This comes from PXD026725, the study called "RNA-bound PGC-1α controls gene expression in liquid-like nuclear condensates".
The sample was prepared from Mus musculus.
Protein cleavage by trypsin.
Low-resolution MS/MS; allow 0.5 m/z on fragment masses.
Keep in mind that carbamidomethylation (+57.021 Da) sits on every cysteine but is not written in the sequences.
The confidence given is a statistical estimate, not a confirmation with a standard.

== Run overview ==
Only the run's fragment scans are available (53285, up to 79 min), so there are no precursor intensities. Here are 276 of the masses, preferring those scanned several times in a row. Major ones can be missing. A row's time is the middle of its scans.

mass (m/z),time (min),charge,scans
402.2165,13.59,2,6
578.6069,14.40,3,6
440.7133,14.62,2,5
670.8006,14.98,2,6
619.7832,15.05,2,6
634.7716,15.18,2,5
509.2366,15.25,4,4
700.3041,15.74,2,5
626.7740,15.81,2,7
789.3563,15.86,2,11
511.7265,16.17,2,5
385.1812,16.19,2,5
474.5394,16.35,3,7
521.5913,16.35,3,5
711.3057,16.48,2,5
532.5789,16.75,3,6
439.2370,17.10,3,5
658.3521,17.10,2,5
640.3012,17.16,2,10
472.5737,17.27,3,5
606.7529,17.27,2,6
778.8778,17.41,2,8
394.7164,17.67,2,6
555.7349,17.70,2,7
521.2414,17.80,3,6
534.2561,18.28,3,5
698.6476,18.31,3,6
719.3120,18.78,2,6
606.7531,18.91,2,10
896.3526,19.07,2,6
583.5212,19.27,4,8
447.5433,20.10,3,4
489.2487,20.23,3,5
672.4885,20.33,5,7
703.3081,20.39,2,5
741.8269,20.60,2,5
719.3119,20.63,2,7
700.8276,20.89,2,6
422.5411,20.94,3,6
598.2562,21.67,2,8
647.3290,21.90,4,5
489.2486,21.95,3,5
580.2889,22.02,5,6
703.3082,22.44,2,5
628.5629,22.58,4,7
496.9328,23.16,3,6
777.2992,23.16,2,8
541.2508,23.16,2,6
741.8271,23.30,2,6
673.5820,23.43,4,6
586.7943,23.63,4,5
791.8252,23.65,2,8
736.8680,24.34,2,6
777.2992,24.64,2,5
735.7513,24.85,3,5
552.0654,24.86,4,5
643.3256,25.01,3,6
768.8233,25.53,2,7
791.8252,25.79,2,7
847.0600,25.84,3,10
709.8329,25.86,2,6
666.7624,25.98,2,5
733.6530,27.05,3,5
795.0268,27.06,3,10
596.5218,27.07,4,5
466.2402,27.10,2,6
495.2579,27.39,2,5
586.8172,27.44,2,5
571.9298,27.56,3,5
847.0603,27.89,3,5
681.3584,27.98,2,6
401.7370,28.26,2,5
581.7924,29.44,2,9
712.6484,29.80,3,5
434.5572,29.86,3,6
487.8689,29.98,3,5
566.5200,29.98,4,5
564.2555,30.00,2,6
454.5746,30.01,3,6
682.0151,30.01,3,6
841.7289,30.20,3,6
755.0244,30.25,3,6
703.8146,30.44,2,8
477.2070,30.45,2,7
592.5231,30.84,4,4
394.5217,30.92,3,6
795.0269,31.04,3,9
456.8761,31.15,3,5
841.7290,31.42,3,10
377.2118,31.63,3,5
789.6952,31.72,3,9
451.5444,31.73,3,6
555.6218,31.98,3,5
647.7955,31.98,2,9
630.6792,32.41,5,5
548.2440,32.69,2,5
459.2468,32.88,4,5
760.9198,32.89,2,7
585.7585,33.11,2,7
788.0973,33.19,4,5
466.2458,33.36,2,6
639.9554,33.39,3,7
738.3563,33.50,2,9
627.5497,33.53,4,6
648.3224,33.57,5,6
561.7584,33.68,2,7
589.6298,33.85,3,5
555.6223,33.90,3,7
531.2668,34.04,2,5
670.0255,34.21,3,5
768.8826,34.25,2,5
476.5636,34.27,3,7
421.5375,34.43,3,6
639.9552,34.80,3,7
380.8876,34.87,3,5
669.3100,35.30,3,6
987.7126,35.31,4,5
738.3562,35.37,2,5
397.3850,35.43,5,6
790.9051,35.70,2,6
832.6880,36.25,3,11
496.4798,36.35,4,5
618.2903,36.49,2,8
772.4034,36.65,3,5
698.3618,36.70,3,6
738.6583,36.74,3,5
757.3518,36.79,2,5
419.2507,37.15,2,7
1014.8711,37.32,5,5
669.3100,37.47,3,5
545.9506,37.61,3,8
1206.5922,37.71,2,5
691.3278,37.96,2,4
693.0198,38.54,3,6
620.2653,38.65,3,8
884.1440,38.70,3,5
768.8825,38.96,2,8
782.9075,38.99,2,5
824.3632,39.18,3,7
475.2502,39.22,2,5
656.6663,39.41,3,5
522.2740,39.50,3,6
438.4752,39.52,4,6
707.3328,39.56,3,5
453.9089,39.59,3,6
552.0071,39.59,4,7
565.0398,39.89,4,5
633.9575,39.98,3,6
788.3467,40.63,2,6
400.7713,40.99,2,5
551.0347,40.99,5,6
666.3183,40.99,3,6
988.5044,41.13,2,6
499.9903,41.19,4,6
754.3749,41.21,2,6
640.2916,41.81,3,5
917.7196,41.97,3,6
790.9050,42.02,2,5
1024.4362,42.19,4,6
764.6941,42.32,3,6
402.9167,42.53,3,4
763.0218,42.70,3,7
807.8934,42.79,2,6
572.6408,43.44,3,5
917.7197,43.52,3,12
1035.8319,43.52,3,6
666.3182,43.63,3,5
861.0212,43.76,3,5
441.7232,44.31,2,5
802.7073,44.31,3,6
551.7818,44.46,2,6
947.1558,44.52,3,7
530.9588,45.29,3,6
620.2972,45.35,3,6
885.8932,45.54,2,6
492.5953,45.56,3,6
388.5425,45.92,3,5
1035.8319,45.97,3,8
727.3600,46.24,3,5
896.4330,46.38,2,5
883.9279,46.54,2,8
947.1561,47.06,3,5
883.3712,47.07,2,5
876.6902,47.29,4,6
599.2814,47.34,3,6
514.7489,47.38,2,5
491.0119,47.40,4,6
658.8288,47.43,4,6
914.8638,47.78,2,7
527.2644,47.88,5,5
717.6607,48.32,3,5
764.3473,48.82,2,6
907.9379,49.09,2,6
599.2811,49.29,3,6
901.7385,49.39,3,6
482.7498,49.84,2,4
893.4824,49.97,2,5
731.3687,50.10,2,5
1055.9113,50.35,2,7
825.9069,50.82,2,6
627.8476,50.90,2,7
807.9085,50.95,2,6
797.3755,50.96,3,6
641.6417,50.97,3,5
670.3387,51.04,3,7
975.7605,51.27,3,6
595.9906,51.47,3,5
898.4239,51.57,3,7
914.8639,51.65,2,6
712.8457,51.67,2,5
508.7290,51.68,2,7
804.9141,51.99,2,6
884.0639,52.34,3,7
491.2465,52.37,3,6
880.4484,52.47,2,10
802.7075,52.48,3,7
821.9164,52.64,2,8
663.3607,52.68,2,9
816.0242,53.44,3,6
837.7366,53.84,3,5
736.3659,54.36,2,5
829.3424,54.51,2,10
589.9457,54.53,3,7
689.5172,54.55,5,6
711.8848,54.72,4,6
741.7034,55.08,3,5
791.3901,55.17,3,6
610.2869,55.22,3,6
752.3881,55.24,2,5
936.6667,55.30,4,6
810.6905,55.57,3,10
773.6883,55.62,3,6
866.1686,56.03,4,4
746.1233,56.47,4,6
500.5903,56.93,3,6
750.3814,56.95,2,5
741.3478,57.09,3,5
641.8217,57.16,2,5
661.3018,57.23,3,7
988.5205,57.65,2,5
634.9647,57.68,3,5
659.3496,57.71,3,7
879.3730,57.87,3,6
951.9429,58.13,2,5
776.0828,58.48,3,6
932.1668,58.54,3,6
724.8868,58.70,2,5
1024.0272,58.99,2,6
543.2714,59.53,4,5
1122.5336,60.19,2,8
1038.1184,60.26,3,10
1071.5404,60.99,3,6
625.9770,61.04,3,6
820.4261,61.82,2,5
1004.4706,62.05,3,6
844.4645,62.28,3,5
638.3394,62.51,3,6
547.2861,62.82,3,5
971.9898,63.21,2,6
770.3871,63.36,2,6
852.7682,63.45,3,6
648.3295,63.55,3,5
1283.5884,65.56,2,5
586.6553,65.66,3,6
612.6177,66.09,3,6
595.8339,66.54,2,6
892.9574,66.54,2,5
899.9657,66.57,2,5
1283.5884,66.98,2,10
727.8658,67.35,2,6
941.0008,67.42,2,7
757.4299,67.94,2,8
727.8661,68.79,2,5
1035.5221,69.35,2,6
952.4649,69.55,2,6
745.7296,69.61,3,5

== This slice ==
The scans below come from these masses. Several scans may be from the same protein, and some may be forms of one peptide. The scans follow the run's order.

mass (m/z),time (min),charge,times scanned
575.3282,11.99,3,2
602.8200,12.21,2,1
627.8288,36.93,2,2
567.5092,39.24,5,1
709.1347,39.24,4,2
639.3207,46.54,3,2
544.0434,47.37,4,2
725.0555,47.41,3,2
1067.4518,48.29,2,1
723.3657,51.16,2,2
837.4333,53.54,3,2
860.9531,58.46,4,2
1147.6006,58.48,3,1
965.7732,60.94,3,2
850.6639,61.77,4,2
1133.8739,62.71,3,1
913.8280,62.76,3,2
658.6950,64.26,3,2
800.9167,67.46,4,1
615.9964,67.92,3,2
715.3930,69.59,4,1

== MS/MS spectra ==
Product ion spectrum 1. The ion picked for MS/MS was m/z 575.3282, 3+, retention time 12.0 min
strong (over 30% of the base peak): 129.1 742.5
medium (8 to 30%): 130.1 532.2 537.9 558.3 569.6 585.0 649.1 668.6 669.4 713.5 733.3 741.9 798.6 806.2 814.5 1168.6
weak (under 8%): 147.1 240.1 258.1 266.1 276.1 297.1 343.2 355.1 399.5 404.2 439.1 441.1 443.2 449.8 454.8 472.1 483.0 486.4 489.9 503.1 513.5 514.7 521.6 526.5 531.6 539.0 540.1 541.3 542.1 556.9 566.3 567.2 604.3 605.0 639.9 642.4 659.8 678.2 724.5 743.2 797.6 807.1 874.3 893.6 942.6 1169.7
Matched peaks:
| m/z | ion |
|---|---|
| 147.1 | y1 |
| 814.5 | y7 |
| 942.6 | y8 |
| 742.5 | y13^2 |
| 240.1 | b2 |
| 439.1 | b4 |
| 605.0 | b11^2 |
| 668.6 | b12^2 |
| 129.1 | y1-H2O |
| 569.6 | parent-H2O^3 |
Assignment: [-17.0265]-QQAQETLKNALKLQK
Match probability: 0.99

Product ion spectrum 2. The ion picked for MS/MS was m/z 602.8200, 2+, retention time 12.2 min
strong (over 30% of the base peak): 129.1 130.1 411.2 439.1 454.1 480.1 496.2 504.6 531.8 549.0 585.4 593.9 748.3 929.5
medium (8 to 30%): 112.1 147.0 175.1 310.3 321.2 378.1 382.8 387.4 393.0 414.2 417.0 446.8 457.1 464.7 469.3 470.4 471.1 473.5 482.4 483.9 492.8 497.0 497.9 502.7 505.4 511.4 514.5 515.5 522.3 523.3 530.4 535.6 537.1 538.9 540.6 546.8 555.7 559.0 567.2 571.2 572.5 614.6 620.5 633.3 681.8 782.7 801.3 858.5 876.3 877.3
Matched peaks:
| m/z | ion |
|---|---|
| 147.0 | y1 |
| 496.2 | y4 |
| 633.3 | y5 |
| 748.3 | y6 |
| 876.3 | y7 |
| 502.7 | y8^2 |
| 129.1 | y1-H2O |
| 439.1 | y3 or y7^2 |
| 593.9 | parent-H2O^2 |
Assignment: LSKKDHGEYK
Match probability: 0.99

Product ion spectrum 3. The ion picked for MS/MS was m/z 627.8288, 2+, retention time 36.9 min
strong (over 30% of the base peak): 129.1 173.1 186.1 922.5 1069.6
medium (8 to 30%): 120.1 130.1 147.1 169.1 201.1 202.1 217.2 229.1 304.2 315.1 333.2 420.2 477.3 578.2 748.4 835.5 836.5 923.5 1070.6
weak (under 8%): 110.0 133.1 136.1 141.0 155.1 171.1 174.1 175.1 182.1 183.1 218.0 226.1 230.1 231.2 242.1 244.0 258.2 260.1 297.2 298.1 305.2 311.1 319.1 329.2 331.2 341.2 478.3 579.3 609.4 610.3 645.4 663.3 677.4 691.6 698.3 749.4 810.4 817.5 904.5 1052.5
Matched peaks:
| m/z | ion |
|---|---|
| 147.1 | y1 |
| 260.1 | y2 |
| 477.3 | y4 |
| 578.2 | y5 |
| 748.4 | y7 |
| 922.5 | y9 |
| 1069.6 | y10 |
| 186.1 | b2 |
| 333.2 | b3 |
| 677.4 | b7 |
| 129.1 | y1-H2O |
| 904.5 | y9-H2O |
| 1052.5 | y10-NH3 |
| 169.1 | b2-NH3 |
| 315.1 | b3-H2O |
| 420.2 | y3 or b4 |
| 835.5 | y8 or b9 |
| 120.1 | F immonium |
| 478.3 | y4+i |
| 579.3 | y5+i |
| 749.4 | y7+i |
| 923.5 | y9+i |
| 1070.6 | y10+i |
Assignment: GKFSSGITGCIK
Match probability: 0.99

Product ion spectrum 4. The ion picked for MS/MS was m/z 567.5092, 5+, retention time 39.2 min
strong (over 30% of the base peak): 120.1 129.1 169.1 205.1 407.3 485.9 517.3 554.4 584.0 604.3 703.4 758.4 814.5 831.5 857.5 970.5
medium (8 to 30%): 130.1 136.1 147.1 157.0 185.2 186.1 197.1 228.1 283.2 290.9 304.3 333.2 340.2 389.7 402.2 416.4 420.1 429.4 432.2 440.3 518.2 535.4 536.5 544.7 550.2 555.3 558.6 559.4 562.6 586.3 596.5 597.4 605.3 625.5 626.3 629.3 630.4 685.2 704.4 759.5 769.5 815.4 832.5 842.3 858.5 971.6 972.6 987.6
Matched peaks:
| m/z | ion |
|---|---|
| 147.1 | y1 |
| 402.2 | y4 |
| 629.3 | y6 |
| 758.4 | y7 |
| 857.5 | y8 |
| 429.4 | y8^2 |
| 970.5 | y9 |
| 485.9 | y9^2 |
| 535.4 | y10^2 |
| 584.0 | y11^2 |
| 440.3 | b4 |
| 554.4 | b5 |
| 625.5 | b6 |
| 769.5 | b8 |
| 129.1 | y1-H2O |
| 597.4 | a6 |
| 555.3 | b5+i |
| 759.5 | y7+i |
| 858.5 | y8+i |
| 971.6 | y9+i |
Assignment: IRAVNASGPGKPSDTSEPVLVEARPGTK
Match probability: 0.99

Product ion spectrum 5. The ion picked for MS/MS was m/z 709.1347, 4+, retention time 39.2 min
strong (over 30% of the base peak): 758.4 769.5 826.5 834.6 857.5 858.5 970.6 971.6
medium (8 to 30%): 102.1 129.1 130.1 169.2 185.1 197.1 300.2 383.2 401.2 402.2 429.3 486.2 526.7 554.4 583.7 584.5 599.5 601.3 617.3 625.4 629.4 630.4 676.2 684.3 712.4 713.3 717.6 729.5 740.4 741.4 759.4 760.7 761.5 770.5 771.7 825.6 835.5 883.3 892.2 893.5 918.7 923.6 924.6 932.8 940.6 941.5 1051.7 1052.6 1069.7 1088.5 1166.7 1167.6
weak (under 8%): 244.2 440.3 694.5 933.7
Same neutral mass as scan 4, at another charge and at about the same time. The peaks in common include that scan's b6, b8, y4, y6, y7, y8, y8^2 and y9.
Matched peaks:
| m/z | ion |
|---|---|
| 402.2 | y4 |
| 629.4 | y6 |
| 758.4 | y7 |
| 857.5 | y8 |
| 429.3 | y8^2 |
| 970.6 | y9 |
| 1069.7 | y10 |
| 1166.7 | y11 |
| 892.2 | y17^2 |
| 440.3 | b4 |
| 554.4 | b5 |
| 625.4 | b6 |
| 712.4 | b7 |
| 769.5 | b8 |
| 676.2 | b14^2 |
| 834.6 | b17^2 |
| 932.8 | b19^2 |
| 129.1 | y1-H2O |
| 740.4 | y7-H2O |
| 694.5 | b7-H2O |
| 717.6 | b15-H2O^2 |
| 825.6 | b17-H2O^2 |
| 923.6 | b10 or b19-H2O^2 |
| 1051.7 | b11 or y10-H2O |
| 759.4 | y7+i |
| 858.5 | y8+i |
| 971.6 | y9+i |
| 1167.6 | y11+i |
Assignment: IRAVNASGPGKPSDTSEPVLVEARPGTK
Match probability: 0.99

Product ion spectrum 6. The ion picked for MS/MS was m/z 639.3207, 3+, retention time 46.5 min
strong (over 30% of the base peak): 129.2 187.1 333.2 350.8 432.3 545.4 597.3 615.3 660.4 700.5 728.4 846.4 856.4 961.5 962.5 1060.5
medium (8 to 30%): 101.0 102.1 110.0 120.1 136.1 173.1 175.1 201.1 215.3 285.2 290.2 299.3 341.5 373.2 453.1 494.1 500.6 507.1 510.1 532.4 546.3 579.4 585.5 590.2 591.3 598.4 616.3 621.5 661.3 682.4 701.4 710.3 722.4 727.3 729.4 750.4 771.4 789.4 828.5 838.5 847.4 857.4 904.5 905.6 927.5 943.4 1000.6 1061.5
Matched peaks:
| m/z | ion |
|---|---|
| 175.1 | y1 |
| 333.2 | y3 |
| 432.3 | y4 |
| 545.4 | y5 |
| 660.4 | y6 |
| 789.4 | y7 |
| 846.4 | y8 |
| 961.5 | y9 |
| 1060.5 | y10 |
| 187.1 | b2 |
| 615.3 | b6 |
| 728.4 | b7 |
| 856.4 | b8 |
| 771.4 | y7-H2O |
| 943.4 | y9-H2O |
| 597.3 | b6-H2O |
| 710.3 | b7-H2O |
| 838.5 | b8-H2O |
| 828.5 | y8-H2O or a8 |
| 546.3 | y5+i |
| 598.4 | b6-H2O+i |
| 616.3 | b6+i |
| 661.3 | y6+i |
| 729.4 | b7+i |
| 847.4 | y8+i |
| 857.4 | b8+i |
| 962.5 | y9+i |
| 1061.5 | y10+i |
Assignment: EGQRGSIQVDGEDLVTGR
Match probability: 0.99

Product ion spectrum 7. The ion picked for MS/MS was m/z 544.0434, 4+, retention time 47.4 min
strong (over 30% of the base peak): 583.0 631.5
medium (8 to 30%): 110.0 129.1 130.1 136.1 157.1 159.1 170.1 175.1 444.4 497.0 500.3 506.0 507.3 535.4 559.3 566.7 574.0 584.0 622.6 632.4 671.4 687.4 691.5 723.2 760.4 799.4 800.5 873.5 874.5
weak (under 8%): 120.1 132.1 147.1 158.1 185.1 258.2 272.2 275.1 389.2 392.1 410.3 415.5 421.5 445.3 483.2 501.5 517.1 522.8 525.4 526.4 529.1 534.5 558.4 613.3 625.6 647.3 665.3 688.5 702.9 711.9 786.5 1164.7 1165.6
Matched peaks:
| m/z | ion |
|---|---|
| 175.1 | y1 |
| 444.4 | y4 |
| 559.3 | y5 |
| 687.4 | y6 |
| 786.5 | y7 |
| 873.5 | y8 |
| 506.0 | y9^2 |
| 534.5 | y10^2 |
| 1164.7 | y11 |
| 631.5 | y12^2 |
| 671.4 | b6 |
| 799.4 | b7 |
| 157.1 | y1-H2O |
| 525.4 | y10-H2O^2 |
| 622.6 | y12-H2O^2 |
| 410.3 | b3-H2O |
| 272.2 | a2 |
| 583.0 | y11^2 or y17^3 |
| 110.0 | H immonium |
| 159.1 | W immonium |
| 445.3 | y4+i |
| 688.5 | y6+i |
| 800.5 | b7+i |
| 874.5 | y8+i |
| 1165.6 | y11+i |
Assignment: WLKEGGQLPPGHSVQDGVLR
Match probability: 0.99

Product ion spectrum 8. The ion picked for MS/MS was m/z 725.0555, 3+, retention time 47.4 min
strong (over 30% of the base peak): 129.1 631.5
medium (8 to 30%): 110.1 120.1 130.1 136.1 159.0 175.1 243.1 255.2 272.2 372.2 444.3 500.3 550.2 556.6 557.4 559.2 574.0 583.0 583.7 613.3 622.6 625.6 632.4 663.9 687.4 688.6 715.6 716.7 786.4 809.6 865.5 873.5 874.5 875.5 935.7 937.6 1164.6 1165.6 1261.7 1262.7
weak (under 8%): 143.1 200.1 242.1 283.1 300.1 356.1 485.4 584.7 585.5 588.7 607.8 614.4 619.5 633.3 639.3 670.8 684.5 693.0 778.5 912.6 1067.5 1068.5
Same neutral mass as scan 7, at another charge and at about the same time. The peaks in common include that scan's y1, y4, y5, y6, y7, y8, y11 and y12^2.
Matched peaks:
| m/z | ion |
|---|---|
| 175.1 | y1 |
| 444.3 | y4 |
| 559.2 | y5 |
| 687.4 | y6 |
| 786.4 | y7 |
| 873.5 | y8 |
| 1067.5 | y10 |
| 1164.6 | y11 |
| 1261.7 | y12 |
| 631.5 | y12^2 |
| 937.6 | y18^2 |
| 625.6 | y18^3 |
| 300.1 | b2 |
| 557.4 | b4 |
| 912.6 | b8 |
| 865.5 | b16^2 |
| 622.6 | y12-H2O^2 |
| 283.1 | b2-NH3 |
| 272.2 | a2 |
| 583.0 | y11^2 or y17^3 |
| 110.1 | H immonium |
| 159.0 | W immonium |
| 874.5 | y8+i |
| 1165.6 | y11+i |
| 1262.7 | y12+i |
Assignment: WLKEGGQLPPGHSVQDGVLR
Match probability: 0.99

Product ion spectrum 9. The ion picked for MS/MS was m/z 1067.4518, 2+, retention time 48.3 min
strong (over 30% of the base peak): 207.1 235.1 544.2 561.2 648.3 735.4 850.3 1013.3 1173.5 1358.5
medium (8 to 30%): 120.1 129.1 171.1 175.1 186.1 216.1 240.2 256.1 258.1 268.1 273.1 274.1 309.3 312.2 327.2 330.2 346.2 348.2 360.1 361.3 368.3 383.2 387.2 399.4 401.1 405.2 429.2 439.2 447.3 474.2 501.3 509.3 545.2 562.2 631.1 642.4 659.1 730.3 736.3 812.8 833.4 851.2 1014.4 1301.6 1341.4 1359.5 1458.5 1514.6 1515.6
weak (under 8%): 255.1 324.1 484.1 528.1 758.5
Matched peaks:
| m/z | ion |
|---|---|
| 175.1 | y1 |
| 561.2 | y4 |
| 648.3 | y5 |
| 735.4 | y6 |
| 850.3 | y7 |
| 1013.3 | y8 |
| 1173.5 | y9 |
| 1301.6 | y10 |
| 1358.5 | y11 |
| 1514.6 | y13 |
| 235.1 | b2 |
| 348.2 | b3 |
| 405.2 | b4 |
| 833.4 | b9 |
| 544.2 | y4-NH3 |
| 631.1 | y5-NH3 |
| 642.4 | y10-H2O^2 |
| 330.2 | b3-H2O |
| 387.2 | b4-H2O |
| 474.2 | b5-H2O |
| 758.5 | b8-H2O |
| 207.1 | a2 |
| 120.1 | F immonium |
| 545.2 | y4-NH3+i |
| 562.2 | y4+i |
| 736.3 | y6+i |
| 851.2 | y7+i |
| 1014.4 | y8+i |
| 1359.5 | y11+i |
| 1515.6 | y13+i |
Assignment: SFLGSQGVGQCYDSSPCER
Match probability: 0.99

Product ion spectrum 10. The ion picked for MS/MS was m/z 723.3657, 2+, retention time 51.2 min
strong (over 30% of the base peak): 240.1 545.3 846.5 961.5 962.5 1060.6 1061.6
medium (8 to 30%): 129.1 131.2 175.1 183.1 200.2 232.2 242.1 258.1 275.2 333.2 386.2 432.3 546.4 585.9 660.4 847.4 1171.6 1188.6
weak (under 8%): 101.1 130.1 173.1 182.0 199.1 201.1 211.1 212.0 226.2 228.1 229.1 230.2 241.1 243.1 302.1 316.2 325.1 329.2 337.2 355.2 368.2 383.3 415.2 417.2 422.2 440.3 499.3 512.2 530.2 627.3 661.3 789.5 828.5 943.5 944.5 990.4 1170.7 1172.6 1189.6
Compared with scan 6, this peptide measures about 470.22 Da lighter. The peaks in common include that scan's y3, y4, y5, y6, y7, y8, y9 and y10. Shifted by that mass: scan 6's b7 to 258.1 (b3 here), b8 to 386.2 (b4 here).
Matched peaks:
| m/z | ion |
|---|---|
| 175.1 | y1 |
| 232.2 | y2 |
| 333.2 | y3 |
| 432.3 | y4 |
| 545.3 | y5 |
| 660.4 | y6 |
| 789.5 | y7 |
| 846.5 | y8 |
| 961.5 | y9 |
| 1060.6 | y10 |
| 1188.6 | y11 |
| 258.1 | b3 |
| 386.2 | b4 |
| 316.2 | y3-NH3 |
| 415.2 | y4-NH3 |
| 828.5 | y8-H2O |
| 943.5 | y9-H2O |
| 944.5 | y9-NH3 |
| 1170.7 | y11-H2O |
| 1171.6 | y11-NH3 |
| 585.9 | y11-H2O^2 |
| 240.1 | b3-H2O |
| 368.2 | b4-H2O |
| 230.2 | a3 |
| 546.4 | y5+i |
| 661.3 | y6+i |
| 847.4 | y8+i |
| 962.5 | y9+i |
| 1061.6 | y10+i |
| 1172.6 | y11-NH3+i |
| 1189.6 | y11+i |
Assignment: GSIQVDGEDLVTGR
Match probability: 0.99

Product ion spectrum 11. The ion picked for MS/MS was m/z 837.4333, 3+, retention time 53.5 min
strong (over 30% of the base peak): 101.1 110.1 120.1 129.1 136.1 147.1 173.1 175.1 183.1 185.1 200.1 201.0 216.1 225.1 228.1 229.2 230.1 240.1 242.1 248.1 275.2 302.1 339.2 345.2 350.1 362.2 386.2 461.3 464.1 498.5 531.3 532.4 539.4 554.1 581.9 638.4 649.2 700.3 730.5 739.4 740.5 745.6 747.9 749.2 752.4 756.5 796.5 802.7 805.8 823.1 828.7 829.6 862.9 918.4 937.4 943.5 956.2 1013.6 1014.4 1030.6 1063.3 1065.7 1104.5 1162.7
Matched peaks:
| m/z | ion |
|---|---|
| 147.1 | y1 |
| 248.1 | y2 |
| 362.2 | y3 |
| 461.3 | y4 |
| 532.4 | y5 |
| 745.6 | y7 |
| 649.2 | y13^2 |
| 749.2 | y15^2 |
| 805.8 | y16^2 |
| 862.9 | y17^2 |
| 956.2 | y19^2 |
| 1013.6 | y20^2 |
| 1063.3 | y21^2 |
| 386.2 | b4 |
| 1014.4 | b10 |
| 129.1 | y1-H2O |
| 230.1 | a3 |
Assignment: GSIQVDGEDLVTGRSPGPNVAVNTK
Match probability: 0.99

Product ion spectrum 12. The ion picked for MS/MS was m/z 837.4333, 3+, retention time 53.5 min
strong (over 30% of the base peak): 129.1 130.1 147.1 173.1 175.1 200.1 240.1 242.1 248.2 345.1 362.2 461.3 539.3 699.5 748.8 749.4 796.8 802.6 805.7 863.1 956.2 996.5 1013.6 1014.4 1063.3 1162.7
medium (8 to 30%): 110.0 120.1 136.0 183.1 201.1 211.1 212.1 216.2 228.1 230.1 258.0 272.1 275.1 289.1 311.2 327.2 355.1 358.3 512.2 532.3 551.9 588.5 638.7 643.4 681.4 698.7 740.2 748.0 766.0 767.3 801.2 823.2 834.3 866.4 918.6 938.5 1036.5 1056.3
The same precursor as scan 11 and at about the same time. The peaks in common include that scan's y3, y4, y5, y16^2, y17^2, y19^2, y20^2 and y21^2.
Matched peaks:
| m/z | ion |
|---|---|
| 147.1 | y1 |
| 248.2 | y2 |
| 362.2 | y3 |
| 461.3 | y4 |
| 532.3 | y5 |
| 996.5 | y10 |
| 699.5 | y14^2 |
| 805.7 | y16^2 |
| 863.1 | y17^2 |
| 956.2 | y19^2 |
| 1013.6 | y20^2 |
| 1063.3 | y21^2 |
| 258.0 | b3 |
| 129.1 | y1-H2O |
| 918.6 | y18-H2O^2 |
| 240.1 | b3-H2O |
| 358.3 | a4 |
| 230.1 | a3 or y2-H2O |
| 748.8 | y15^2 or b15-H2O^2 |
Assignment: GSIQVDGEDLVTGRSPGPNVAVNTK
Match probability: 0.99

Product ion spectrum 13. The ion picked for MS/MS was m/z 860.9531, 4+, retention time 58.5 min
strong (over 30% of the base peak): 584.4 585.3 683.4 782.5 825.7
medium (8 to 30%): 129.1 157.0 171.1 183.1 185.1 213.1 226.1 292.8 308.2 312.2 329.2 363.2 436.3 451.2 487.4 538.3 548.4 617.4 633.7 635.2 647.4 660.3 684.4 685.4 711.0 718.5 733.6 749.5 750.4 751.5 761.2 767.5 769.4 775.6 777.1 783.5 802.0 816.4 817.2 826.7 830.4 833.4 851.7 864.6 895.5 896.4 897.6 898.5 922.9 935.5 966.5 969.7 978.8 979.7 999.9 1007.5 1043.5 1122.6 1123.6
Matched peaks:
| m/z | ion |
|---|---|
| 329.2 | y3 |
| 487.4 | y5 |
| 584.4 | y6 |
| 292.8 | y6^2 |
| 683.4 | y7 |
| 782.5 | y8 |
| 895.5 | y9 |
| 896.4 | y17^2 |
| 213.1 | b2 |
| 750.4 | b7 |
| 1007.5 | b10 |
| 1122.6 | b11 |
| 718.5 | b14^2 |
| 825.7 | b16^2 |
| 312.2 | y3-NH3 |
| 816.4 | b16-H2O^2 |
| 185.1 | a2 |
| 585.3 | y6+i |
| 684.4 | y7+i |
| 783.5 | y8+i |
| 1123.6 | b11+i |
Assignment: VLSANKHGLSDPSEITPPIQAQDM[+15.9949]IVVPSAPGR
Match probability: 0.99

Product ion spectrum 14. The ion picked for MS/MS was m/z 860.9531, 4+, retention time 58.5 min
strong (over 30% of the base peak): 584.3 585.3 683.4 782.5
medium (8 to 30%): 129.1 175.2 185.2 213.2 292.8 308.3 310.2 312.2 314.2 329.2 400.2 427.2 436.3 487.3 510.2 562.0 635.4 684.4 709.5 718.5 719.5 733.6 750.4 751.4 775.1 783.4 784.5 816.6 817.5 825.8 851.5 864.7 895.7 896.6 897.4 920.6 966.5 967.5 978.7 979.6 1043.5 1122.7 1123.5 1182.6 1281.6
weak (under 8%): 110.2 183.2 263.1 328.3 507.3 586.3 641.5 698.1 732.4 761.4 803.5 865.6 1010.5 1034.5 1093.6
Same precursor as scan 13 and at about the same time. Recurring here: scan 13's b16^2, y3, y5, y6, y6^2, y7, y8 and y9.
Matched peaks:
| m/z | ion |
|---|---|
| 175.2 | y1 |
| 329.2 | y3 |
| 400.2 | y4 |
| 487.3 | y5 |
| 584.3 | y6 |
| 292.8 | y6^2 |
| 683.4 | y7 |
| 782.5 | y8 |
| 895.7 | y9 |
| 213.2 | b2 |
| 750.4 | b7 |
| 920.6 | b9 |
| 1122.7 | b11 |
| 562.0 | b11^2 |
| 718.5 | b14^2 |
| 775.1 | b15^2 |
| 825.8 | b16^2 |
| 1043.5 | b20^2 |
| 312.2 | y3-NH3 |
| 732.4 | b7-H2O |
| 816.6 | b16-H2O^2 |
| 185.2 | a2 |
| 110.2 | H immonium |
| 585.3 | y6+i |
| 684.4 | y7+i |
| 751.4 | b7+i |
| 783.4 | y8+i |
| 1123.5 | b11+i |
Assignment: VLSANKHGLSDPSEITPPIQAQDM[+15.9949]IVVPSAPGR
Match probability: 0.99

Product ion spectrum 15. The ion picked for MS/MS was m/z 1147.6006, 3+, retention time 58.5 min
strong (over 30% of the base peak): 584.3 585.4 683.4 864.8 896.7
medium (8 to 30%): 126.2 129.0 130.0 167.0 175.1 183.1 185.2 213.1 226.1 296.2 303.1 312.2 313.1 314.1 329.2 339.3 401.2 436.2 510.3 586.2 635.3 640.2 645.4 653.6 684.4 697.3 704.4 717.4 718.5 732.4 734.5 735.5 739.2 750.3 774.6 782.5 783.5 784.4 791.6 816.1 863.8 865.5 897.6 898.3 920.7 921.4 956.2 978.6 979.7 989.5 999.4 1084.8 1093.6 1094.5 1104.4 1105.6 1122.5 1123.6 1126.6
Same neutral mass as scan 13, at another charge and at about the same time. The peaks in common include scan 13's b7, b11, b14^2, y3, y6, y7, y8 and y17^2.
Matched peaks:
| m/z | ion |
|---|---|
| 175.1 | y1 |
| 329.2 | y3 |
| 584.3 | y6 |
| 683.4 | y7 |
| 782.5 | y8 |
| 896.7 | y17^2 |
| 213.1 | b2 |
| 750.3 | b7 |
| 1122.5 | b11 |
| 718.5 | b14^2 |
| 732.4 | b7-H2O |
| 989.5 | b10-H2O |
| 185.2 | a2 |
| 1094.5 | a11 |
| 585.4 | y6+i |
| 684.4 | y7+i |
| 783.5 | y8+i |
| 1123.6 | b11+i |
Assignment: VLSANKHGLSDPSEITPPIQAQDM[+15.9949]IVVPSAPGR
Match probability: 0.90

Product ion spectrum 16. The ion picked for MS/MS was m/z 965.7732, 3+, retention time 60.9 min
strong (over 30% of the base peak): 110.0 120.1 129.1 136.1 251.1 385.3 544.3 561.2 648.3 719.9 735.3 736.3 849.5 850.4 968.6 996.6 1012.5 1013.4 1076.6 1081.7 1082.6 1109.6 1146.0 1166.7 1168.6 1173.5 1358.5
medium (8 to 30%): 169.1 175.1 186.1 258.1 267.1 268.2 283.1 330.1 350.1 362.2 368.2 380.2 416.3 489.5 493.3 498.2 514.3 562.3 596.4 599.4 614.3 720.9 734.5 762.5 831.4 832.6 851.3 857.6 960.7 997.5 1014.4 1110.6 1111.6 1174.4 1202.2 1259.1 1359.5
Against scan 9, the neutral mass is about 761.41 Da heavier. Recurring here: that scan's y1, y4, y5, y6, y7, y8, y9 and y11. Shifted by that mass: that scan's b2 to 996.6 (b8 here), b3 to 1109.6 (b9 here), b4 to 1166.7 (b10 here).
Matched peaks:
| m/z | ion |
|---|---|
| 175.1 | y1 |
| 561.2 | y4 |
| 648.3 | y5 |
| 735.3 | y6 |
| 850.4 | y7 |
| 1013.4 | y8 |
| 1173.5 | y9 |
| 1358.5 | y11 |
| 385.3 | b3 |
| 599.4 | b5 |
| 762.5 | b6 |
| 849.5 | b7 |
| 996.6 | b8 |
| 1109.6 | b9 |
| 1166.7 | b10 |
| 719.9 | b13^2 |
| 831.4 | b7-H2O |
| 129.1 | a1 |
| 368.2 | b3-NH3 or y6^2 |
| 120.1 | F immonium |
| 136.1 | Y immonium |
| 562.3 | y4+i |
| 736.3 | y6+i |
| 851.3 | y7+i |
| 997.5 | b8+i |
| 1014.4 | y8+i |
| 1110.6 | b9+i |
| 1174.4 | y9+i |
| 1359.5 | y11+i |
Assignment: RLDLTYSFLGSQGVGQCYDSSPCER
Match probability: 0.99

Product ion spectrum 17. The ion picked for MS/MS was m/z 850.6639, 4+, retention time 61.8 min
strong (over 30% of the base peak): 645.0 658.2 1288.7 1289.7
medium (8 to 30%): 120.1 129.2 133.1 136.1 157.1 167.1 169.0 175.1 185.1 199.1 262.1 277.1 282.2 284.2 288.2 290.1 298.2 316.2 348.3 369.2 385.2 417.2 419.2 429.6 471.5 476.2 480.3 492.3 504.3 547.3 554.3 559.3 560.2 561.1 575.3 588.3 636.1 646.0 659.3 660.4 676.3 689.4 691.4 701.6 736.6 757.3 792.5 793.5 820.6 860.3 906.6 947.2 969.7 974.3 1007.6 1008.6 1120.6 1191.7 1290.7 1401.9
Matched peaks:
| m/z | ion |
|---|---|
| 175.1 | y1 |
| 288.2 | y2 |
| 417.2 | y3 |
| 554.3 | y4 |
| 691.4 | y5 |
| 792.5 | y6 |
| 906.6 | y7 |
| 1007.6 | y8 |
| 504.3 | y8^2 |
| 561.1 | y9^2 |
| 1191.7 | y10 |
| 1288.7 | y11 |
| 645.0 | y11^2 |
| 1401.9 | y12 |
| 701.6 | y12^2 |
| 793.5 | y14^2 |
| 947.2 | y17^2 |
| 290.1 | b2 |
| 419.2 | b3 |
| 476.2 | b4 |
| 575.3 | b5 |
| 676.3 | b6 |
| 658.2 | b6-H2O |
| 757.3 | b7-H2O |
| 133.1 | a1 |
| 262.1 | a2 |
| 547.3 | a5 |
| 136.1 | Y immonium |
| 659.3 | b6-H2O+i |
| 1008.6 | y8+i |
| 1289.7 | y11+i |
Assignment: CEEGVTVTTPSMSGAGSYLALPALTNTHHELR
Match probability: 0.99

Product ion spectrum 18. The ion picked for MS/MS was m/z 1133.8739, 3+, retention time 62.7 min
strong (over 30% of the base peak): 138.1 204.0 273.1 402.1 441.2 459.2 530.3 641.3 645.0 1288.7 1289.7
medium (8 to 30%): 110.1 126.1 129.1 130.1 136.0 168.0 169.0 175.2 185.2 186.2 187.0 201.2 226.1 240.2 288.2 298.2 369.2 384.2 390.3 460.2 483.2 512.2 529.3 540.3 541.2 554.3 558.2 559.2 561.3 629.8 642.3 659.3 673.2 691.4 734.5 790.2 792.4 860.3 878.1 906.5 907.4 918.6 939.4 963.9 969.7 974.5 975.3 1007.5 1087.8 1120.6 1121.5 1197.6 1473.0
Same neutral mass as scan 17, at another charge. Recurring here: that scan's y2, y4, y5, y6, y7, y8, y11 and y11^2.
Matched peaks:
| m/z | ion |
|---|---|
| 175.2 | y1 |
| 288.2 | y2 |
| 554.3 | y4 |
| 691.4 | y5 |
| 792.4 | y6 |
| 906.5 | y7 |
| 1007.5 | y8 |
| 1120.6 | y9 |
| 1288.7 | y11 |
| 645.0 | y11^2 |
| 918.6 | y16^2 |
| 110.1 | H immonium |
| 136.0 | Y immonium |
| 907.4 | y7+i |
| 1289.7 | y11+i |
Assignment: CEEGVTVTTPSMSGAGSYLALPALTNTHHELR
Match probability: 0.90

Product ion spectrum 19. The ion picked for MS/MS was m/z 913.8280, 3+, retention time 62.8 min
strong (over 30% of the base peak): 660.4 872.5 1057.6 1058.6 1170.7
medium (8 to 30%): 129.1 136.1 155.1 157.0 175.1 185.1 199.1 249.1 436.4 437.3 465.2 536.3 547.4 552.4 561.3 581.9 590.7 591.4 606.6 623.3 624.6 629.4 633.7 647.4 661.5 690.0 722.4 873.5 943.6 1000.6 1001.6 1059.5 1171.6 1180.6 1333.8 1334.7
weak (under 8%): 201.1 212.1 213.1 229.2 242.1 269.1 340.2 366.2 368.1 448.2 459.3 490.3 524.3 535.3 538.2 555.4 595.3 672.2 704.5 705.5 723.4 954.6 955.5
Matched peaks:
| m/z | ion |
|---|---|
| 175.1 | y1 |
| 490.3 | y4 |
| 561.3 | y5 |
| 660.4 | y6 |
| 872.5 | y8 |
| 943.6 | y9 |
| 1000.6 | y10 |
| 1057.6 | y11 |
| 1170.7 | y12 |
| 1333.8 | y13 |
| 185.1 | b2 |
| 242.1 | b3 |
| 552.4 | b6 |
| 623.3 | b7 |
| 722.4 | b8 |
| 1180.6 | b12 |
| 590.7 | b12^2 |
| 647.4 | b13^2 |
| 535.3 | b6-NH3 |
| 705.5 | b8-NH3 |
| 595.3 | a7 |
| 157.0 | a2 or y1-H2O |
| 136.1 | Y immonium |
| 661.5 | y6+i |
| 873.5 | y8+i |
| 1001.6 | y10+i |
| 1058.6 | y11+i |
| 1171.6 | y12+i |
| 1334.7 | y13+i |
Assignment: SPGPNVAVNTKDIIYIGGAPDVATLTR
Match probability: 0.99

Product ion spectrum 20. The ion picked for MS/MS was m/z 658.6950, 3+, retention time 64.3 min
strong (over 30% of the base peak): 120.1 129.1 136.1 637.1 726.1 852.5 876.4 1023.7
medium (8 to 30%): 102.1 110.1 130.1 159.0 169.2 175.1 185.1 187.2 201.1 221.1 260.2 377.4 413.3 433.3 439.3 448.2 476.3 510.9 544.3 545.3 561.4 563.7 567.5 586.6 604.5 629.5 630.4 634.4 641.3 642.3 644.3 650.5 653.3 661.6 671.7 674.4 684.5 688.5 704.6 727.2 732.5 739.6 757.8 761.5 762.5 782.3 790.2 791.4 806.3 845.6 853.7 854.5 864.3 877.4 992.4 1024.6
Matched peaks:
| m/z | ion |
|---|---|
| 433.3 | y4 |
| 561.4 | y5 |
| 674.4 | y6 |
| 761.5 | y7 |
| 876.4 | y8 |
| 1023.7 | y9 |
| 634.4 | b6 |
| 852.5 | b8 |
| 476.3 | b9^2 |
| 129.1 | y1-H2O |
| 544.3 | y5-NH3 |
| 221.1 | a2 |
| 120.1 | F immonium |
| 853.7 | b8+i |
| 877.4 | y8+i |
| 1024.6 | y9+i |
Assignment: TFKGSIFAVFDSIQSAKK
Match probability: 0.99

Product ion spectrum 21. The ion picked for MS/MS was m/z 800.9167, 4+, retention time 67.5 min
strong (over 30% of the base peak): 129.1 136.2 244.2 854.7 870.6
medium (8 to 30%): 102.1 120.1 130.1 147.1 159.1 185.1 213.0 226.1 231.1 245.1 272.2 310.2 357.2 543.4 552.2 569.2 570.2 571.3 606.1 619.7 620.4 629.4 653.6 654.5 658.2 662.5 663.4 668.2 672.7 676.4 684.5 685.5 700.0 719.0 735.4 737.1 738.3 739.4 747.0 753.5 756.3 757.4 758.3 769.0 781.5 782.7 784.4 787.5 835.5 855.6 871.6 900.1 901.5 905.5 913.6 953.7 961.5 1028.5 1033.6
Matched peaks:
| m/z | ion |
|---|---|
| 147.1 | y1 |
| 244.2 | y2 |
| 357.2 | y3 |
| 1028.5 | y9 |
| 854.7 | y15^2 |
| 543.4 | b4 |
| 658.2 | b5 |
| 870.6 | b7 |
| 1033.6 | b8 |
| 129.1 | y1-H2O |
| 739.4 | b6-H2O |
| 272.2 | a2 or b4^2 |
| 757.4 | b6 or y13^2 |
| 136.2 | Y immonium |
| 159.1 | W immonium |
| 871.6 | b7+i |
Assignment: WLKDDVLYETETPPDLEKGVCELLIPK
Match probability: 0.90

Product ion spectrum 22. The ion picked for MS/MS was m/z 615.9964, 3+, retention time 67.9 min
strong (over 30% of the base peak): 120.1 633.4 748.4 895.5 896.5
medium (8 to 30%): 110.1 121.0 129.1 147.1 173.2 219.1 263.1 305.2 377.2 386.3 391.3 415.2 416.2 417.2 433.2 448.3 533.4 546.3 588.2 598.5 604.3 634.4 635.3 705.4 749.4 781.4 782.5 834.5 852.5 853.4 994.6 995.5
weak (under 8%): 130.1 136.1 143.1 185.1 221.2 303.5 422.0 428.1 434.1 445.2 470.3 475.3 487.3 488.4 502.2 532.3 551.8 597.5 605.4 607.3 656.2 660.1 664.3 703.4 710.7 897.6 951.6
Against scan 20, the neutral mass is about 128.10 Da lighter. Shared peaks include scan 20's b8. Moved by the same mass: that scan's y4 to 305.2 (y3 here), y5 to 433.2 (y4 here), y6 to 546.3 (y5 here), y7 to 633.4 (y6 here), y8 to 748.4 (y7 here).
Matched peaks:
| m/z | ion |
|---|---|
| 147.1 | y1 |
| 305.2 | y3 |
| 433.2 | y4 |
| 546.3 | y5 |
| 633.4 | y6 |
| 748.4 | y7 |
| 895.5 | y8 |
| 448.3 | y8^2 |
| 994.6 | y9 |
| 377.2 | b3 |
| 781.4 | b7 |
| 391.3 | b7^2 |
| 852.5 | b8 |
| 951.6 | b9 |
| 129.1 | y1-H2O |
| 415.2 | y4-H2O |
| 834.5 | b8-H2O |
| 221.2 | a2 |
| 533.4 | y10^2 or y15^3 |
| 598.5 | b11-H2O^2 or y11-NH3^2 |
| 120.1 | F immonium |
| 749.4 | y7+i |
| 853.4 | b8+i |
Assignment: TFKGSIFAVFDSIQSAK
Match probability: 0.99

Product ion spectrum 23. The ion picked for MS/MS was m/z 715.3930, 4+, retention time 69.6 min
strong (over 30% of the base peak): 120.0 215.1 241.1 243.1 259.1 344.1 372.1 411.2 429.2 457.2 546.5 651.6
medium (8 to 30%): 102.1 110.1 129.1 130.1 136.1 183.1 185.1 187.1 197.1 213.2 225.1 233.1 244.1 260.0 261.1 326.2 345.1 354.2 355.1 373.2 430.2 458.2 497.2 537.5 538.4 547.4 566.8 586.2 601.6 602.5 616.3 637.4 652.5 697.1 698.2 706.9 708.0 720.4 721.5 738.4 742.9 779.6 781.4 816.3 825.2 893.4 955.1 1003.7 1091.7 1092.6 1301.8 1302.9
Matched peaks:
| m/z | ion |
|---|---|
| 537.5 | y4 |
| 893.4 | y7 |
| 1091.7 | y9 |
| 546.5 | y9^2 |
| 1301.8 | y11 |
| 651.6 | y11^2 |
| 708.0 | y12^2 |
| 781.4 | y13^2 |
| 825.2 | y14^2 |
| 955.1 | y16^2 |
| 637.4 | y16^3 |
| 213.2 | b2 |
| 721.5 | b6 |
| 779.6 | b13^2 |
| 185.1 | a2 |
| 120.0 | F immonium |
| 136.1 | Y immonium |
| 1092.6 | y9+i |
| 1302.9 | y11+i |
Assignment: VIPYFTQTPYSFLPLPTIKDAYRK
Match probability: 0.99

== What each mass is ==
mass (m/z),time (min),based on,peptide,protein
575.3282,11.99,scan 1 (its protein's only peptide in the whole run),[-17.0265]-QQAQETLKNALKLQK,Alpl (rests on one peptide)
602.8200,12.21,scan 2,LSKKDHGEYK,Myom2
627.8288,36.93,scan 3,GKFSSGITGCIK,Hspg2
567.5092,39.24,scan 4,IRAVNASGPGKPSDTSEPVLVEARPGTK,Myom2
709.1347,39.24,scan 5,IRAVNASGPGKPSDTSEPVLVEARPGTK,Myom2
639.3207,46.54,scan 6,EGQRGSIQVDGEDLVTGR,Hspg2
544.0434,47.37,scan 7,WLKEGGQLPPGHSVQDGVLR,Hspg2
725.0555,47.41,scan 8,WLKEGGQLPPGHSVQDGVLR,Hspg2
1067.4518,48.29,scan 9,SFLGSQGVGQCYDSSPCER,Hspg2
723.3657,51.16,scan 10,GSIQVDGEDLVTGR,Hspg2
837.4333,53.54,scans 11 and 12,GSIQVDGEDLVTGRSPGPNVAVNTK,Hspg2
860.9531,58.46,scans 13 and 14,VLSANKHGLSDPSEITPPIQAQDM[+15.9949]IVVPSAPGR,Myom2
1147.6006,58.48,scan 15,VLSANKHGLSDPSEITPPIQAQDM[+15.9949]IVVPSAPGR,Myom2
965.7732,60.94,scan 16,RLDLTYSFLGSQGVGQCYDSSPCER,Hspg2
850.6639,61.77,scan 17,CEEGVTVTTPSMSGAGSYLALPALTNTHHELR,Hspg2
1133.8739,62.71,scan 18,CEEGVTVTTPSMSGAGSYLALPALTNTHHELR,Hspg2
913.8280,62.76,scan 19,SPGPNVAVNTKDIIYIGGAPDVATLTR,Hspg2
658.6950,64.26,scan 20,TFKGSIFAVFDSIQSAKK,Ssb
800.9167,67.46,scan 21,WLKDDVLYETETPPDLEKGVCELLIPK,Myom2
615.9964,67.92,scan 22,TFKGSIFAVFDSIQSAK,Ssb
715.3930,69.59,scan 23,VIPYFTQTPYSFLPLPTIKDAYRK,Hspg2

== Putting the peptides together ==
- Scans 2, 4, 5, 13, 14, 15 and 21: 4 peptides of Myomesin 2 (Myom2, Q14BI5). These scans cover residues 585-617, 887-914 and 1163-1199 of its 1463 residues.
- Scans 3, 6, 7, 8, 9, 10, 11, 12, 16, 17, 18, 19 and 23: 10 peptides of Basement membrane-specific heparan sulfate proteoglycan core protein (Hspg2, Q05793). These scans cover residues 2754-2773, 2983-3006, 3238-3269, 3403-3427 and 3617-3673 of its 3707 residues.
- Scans 20 and 22: 2 peptides of Lupus La protein homolog (Ssb, P32067). These scans cover residues 149-166 of its 415 residues.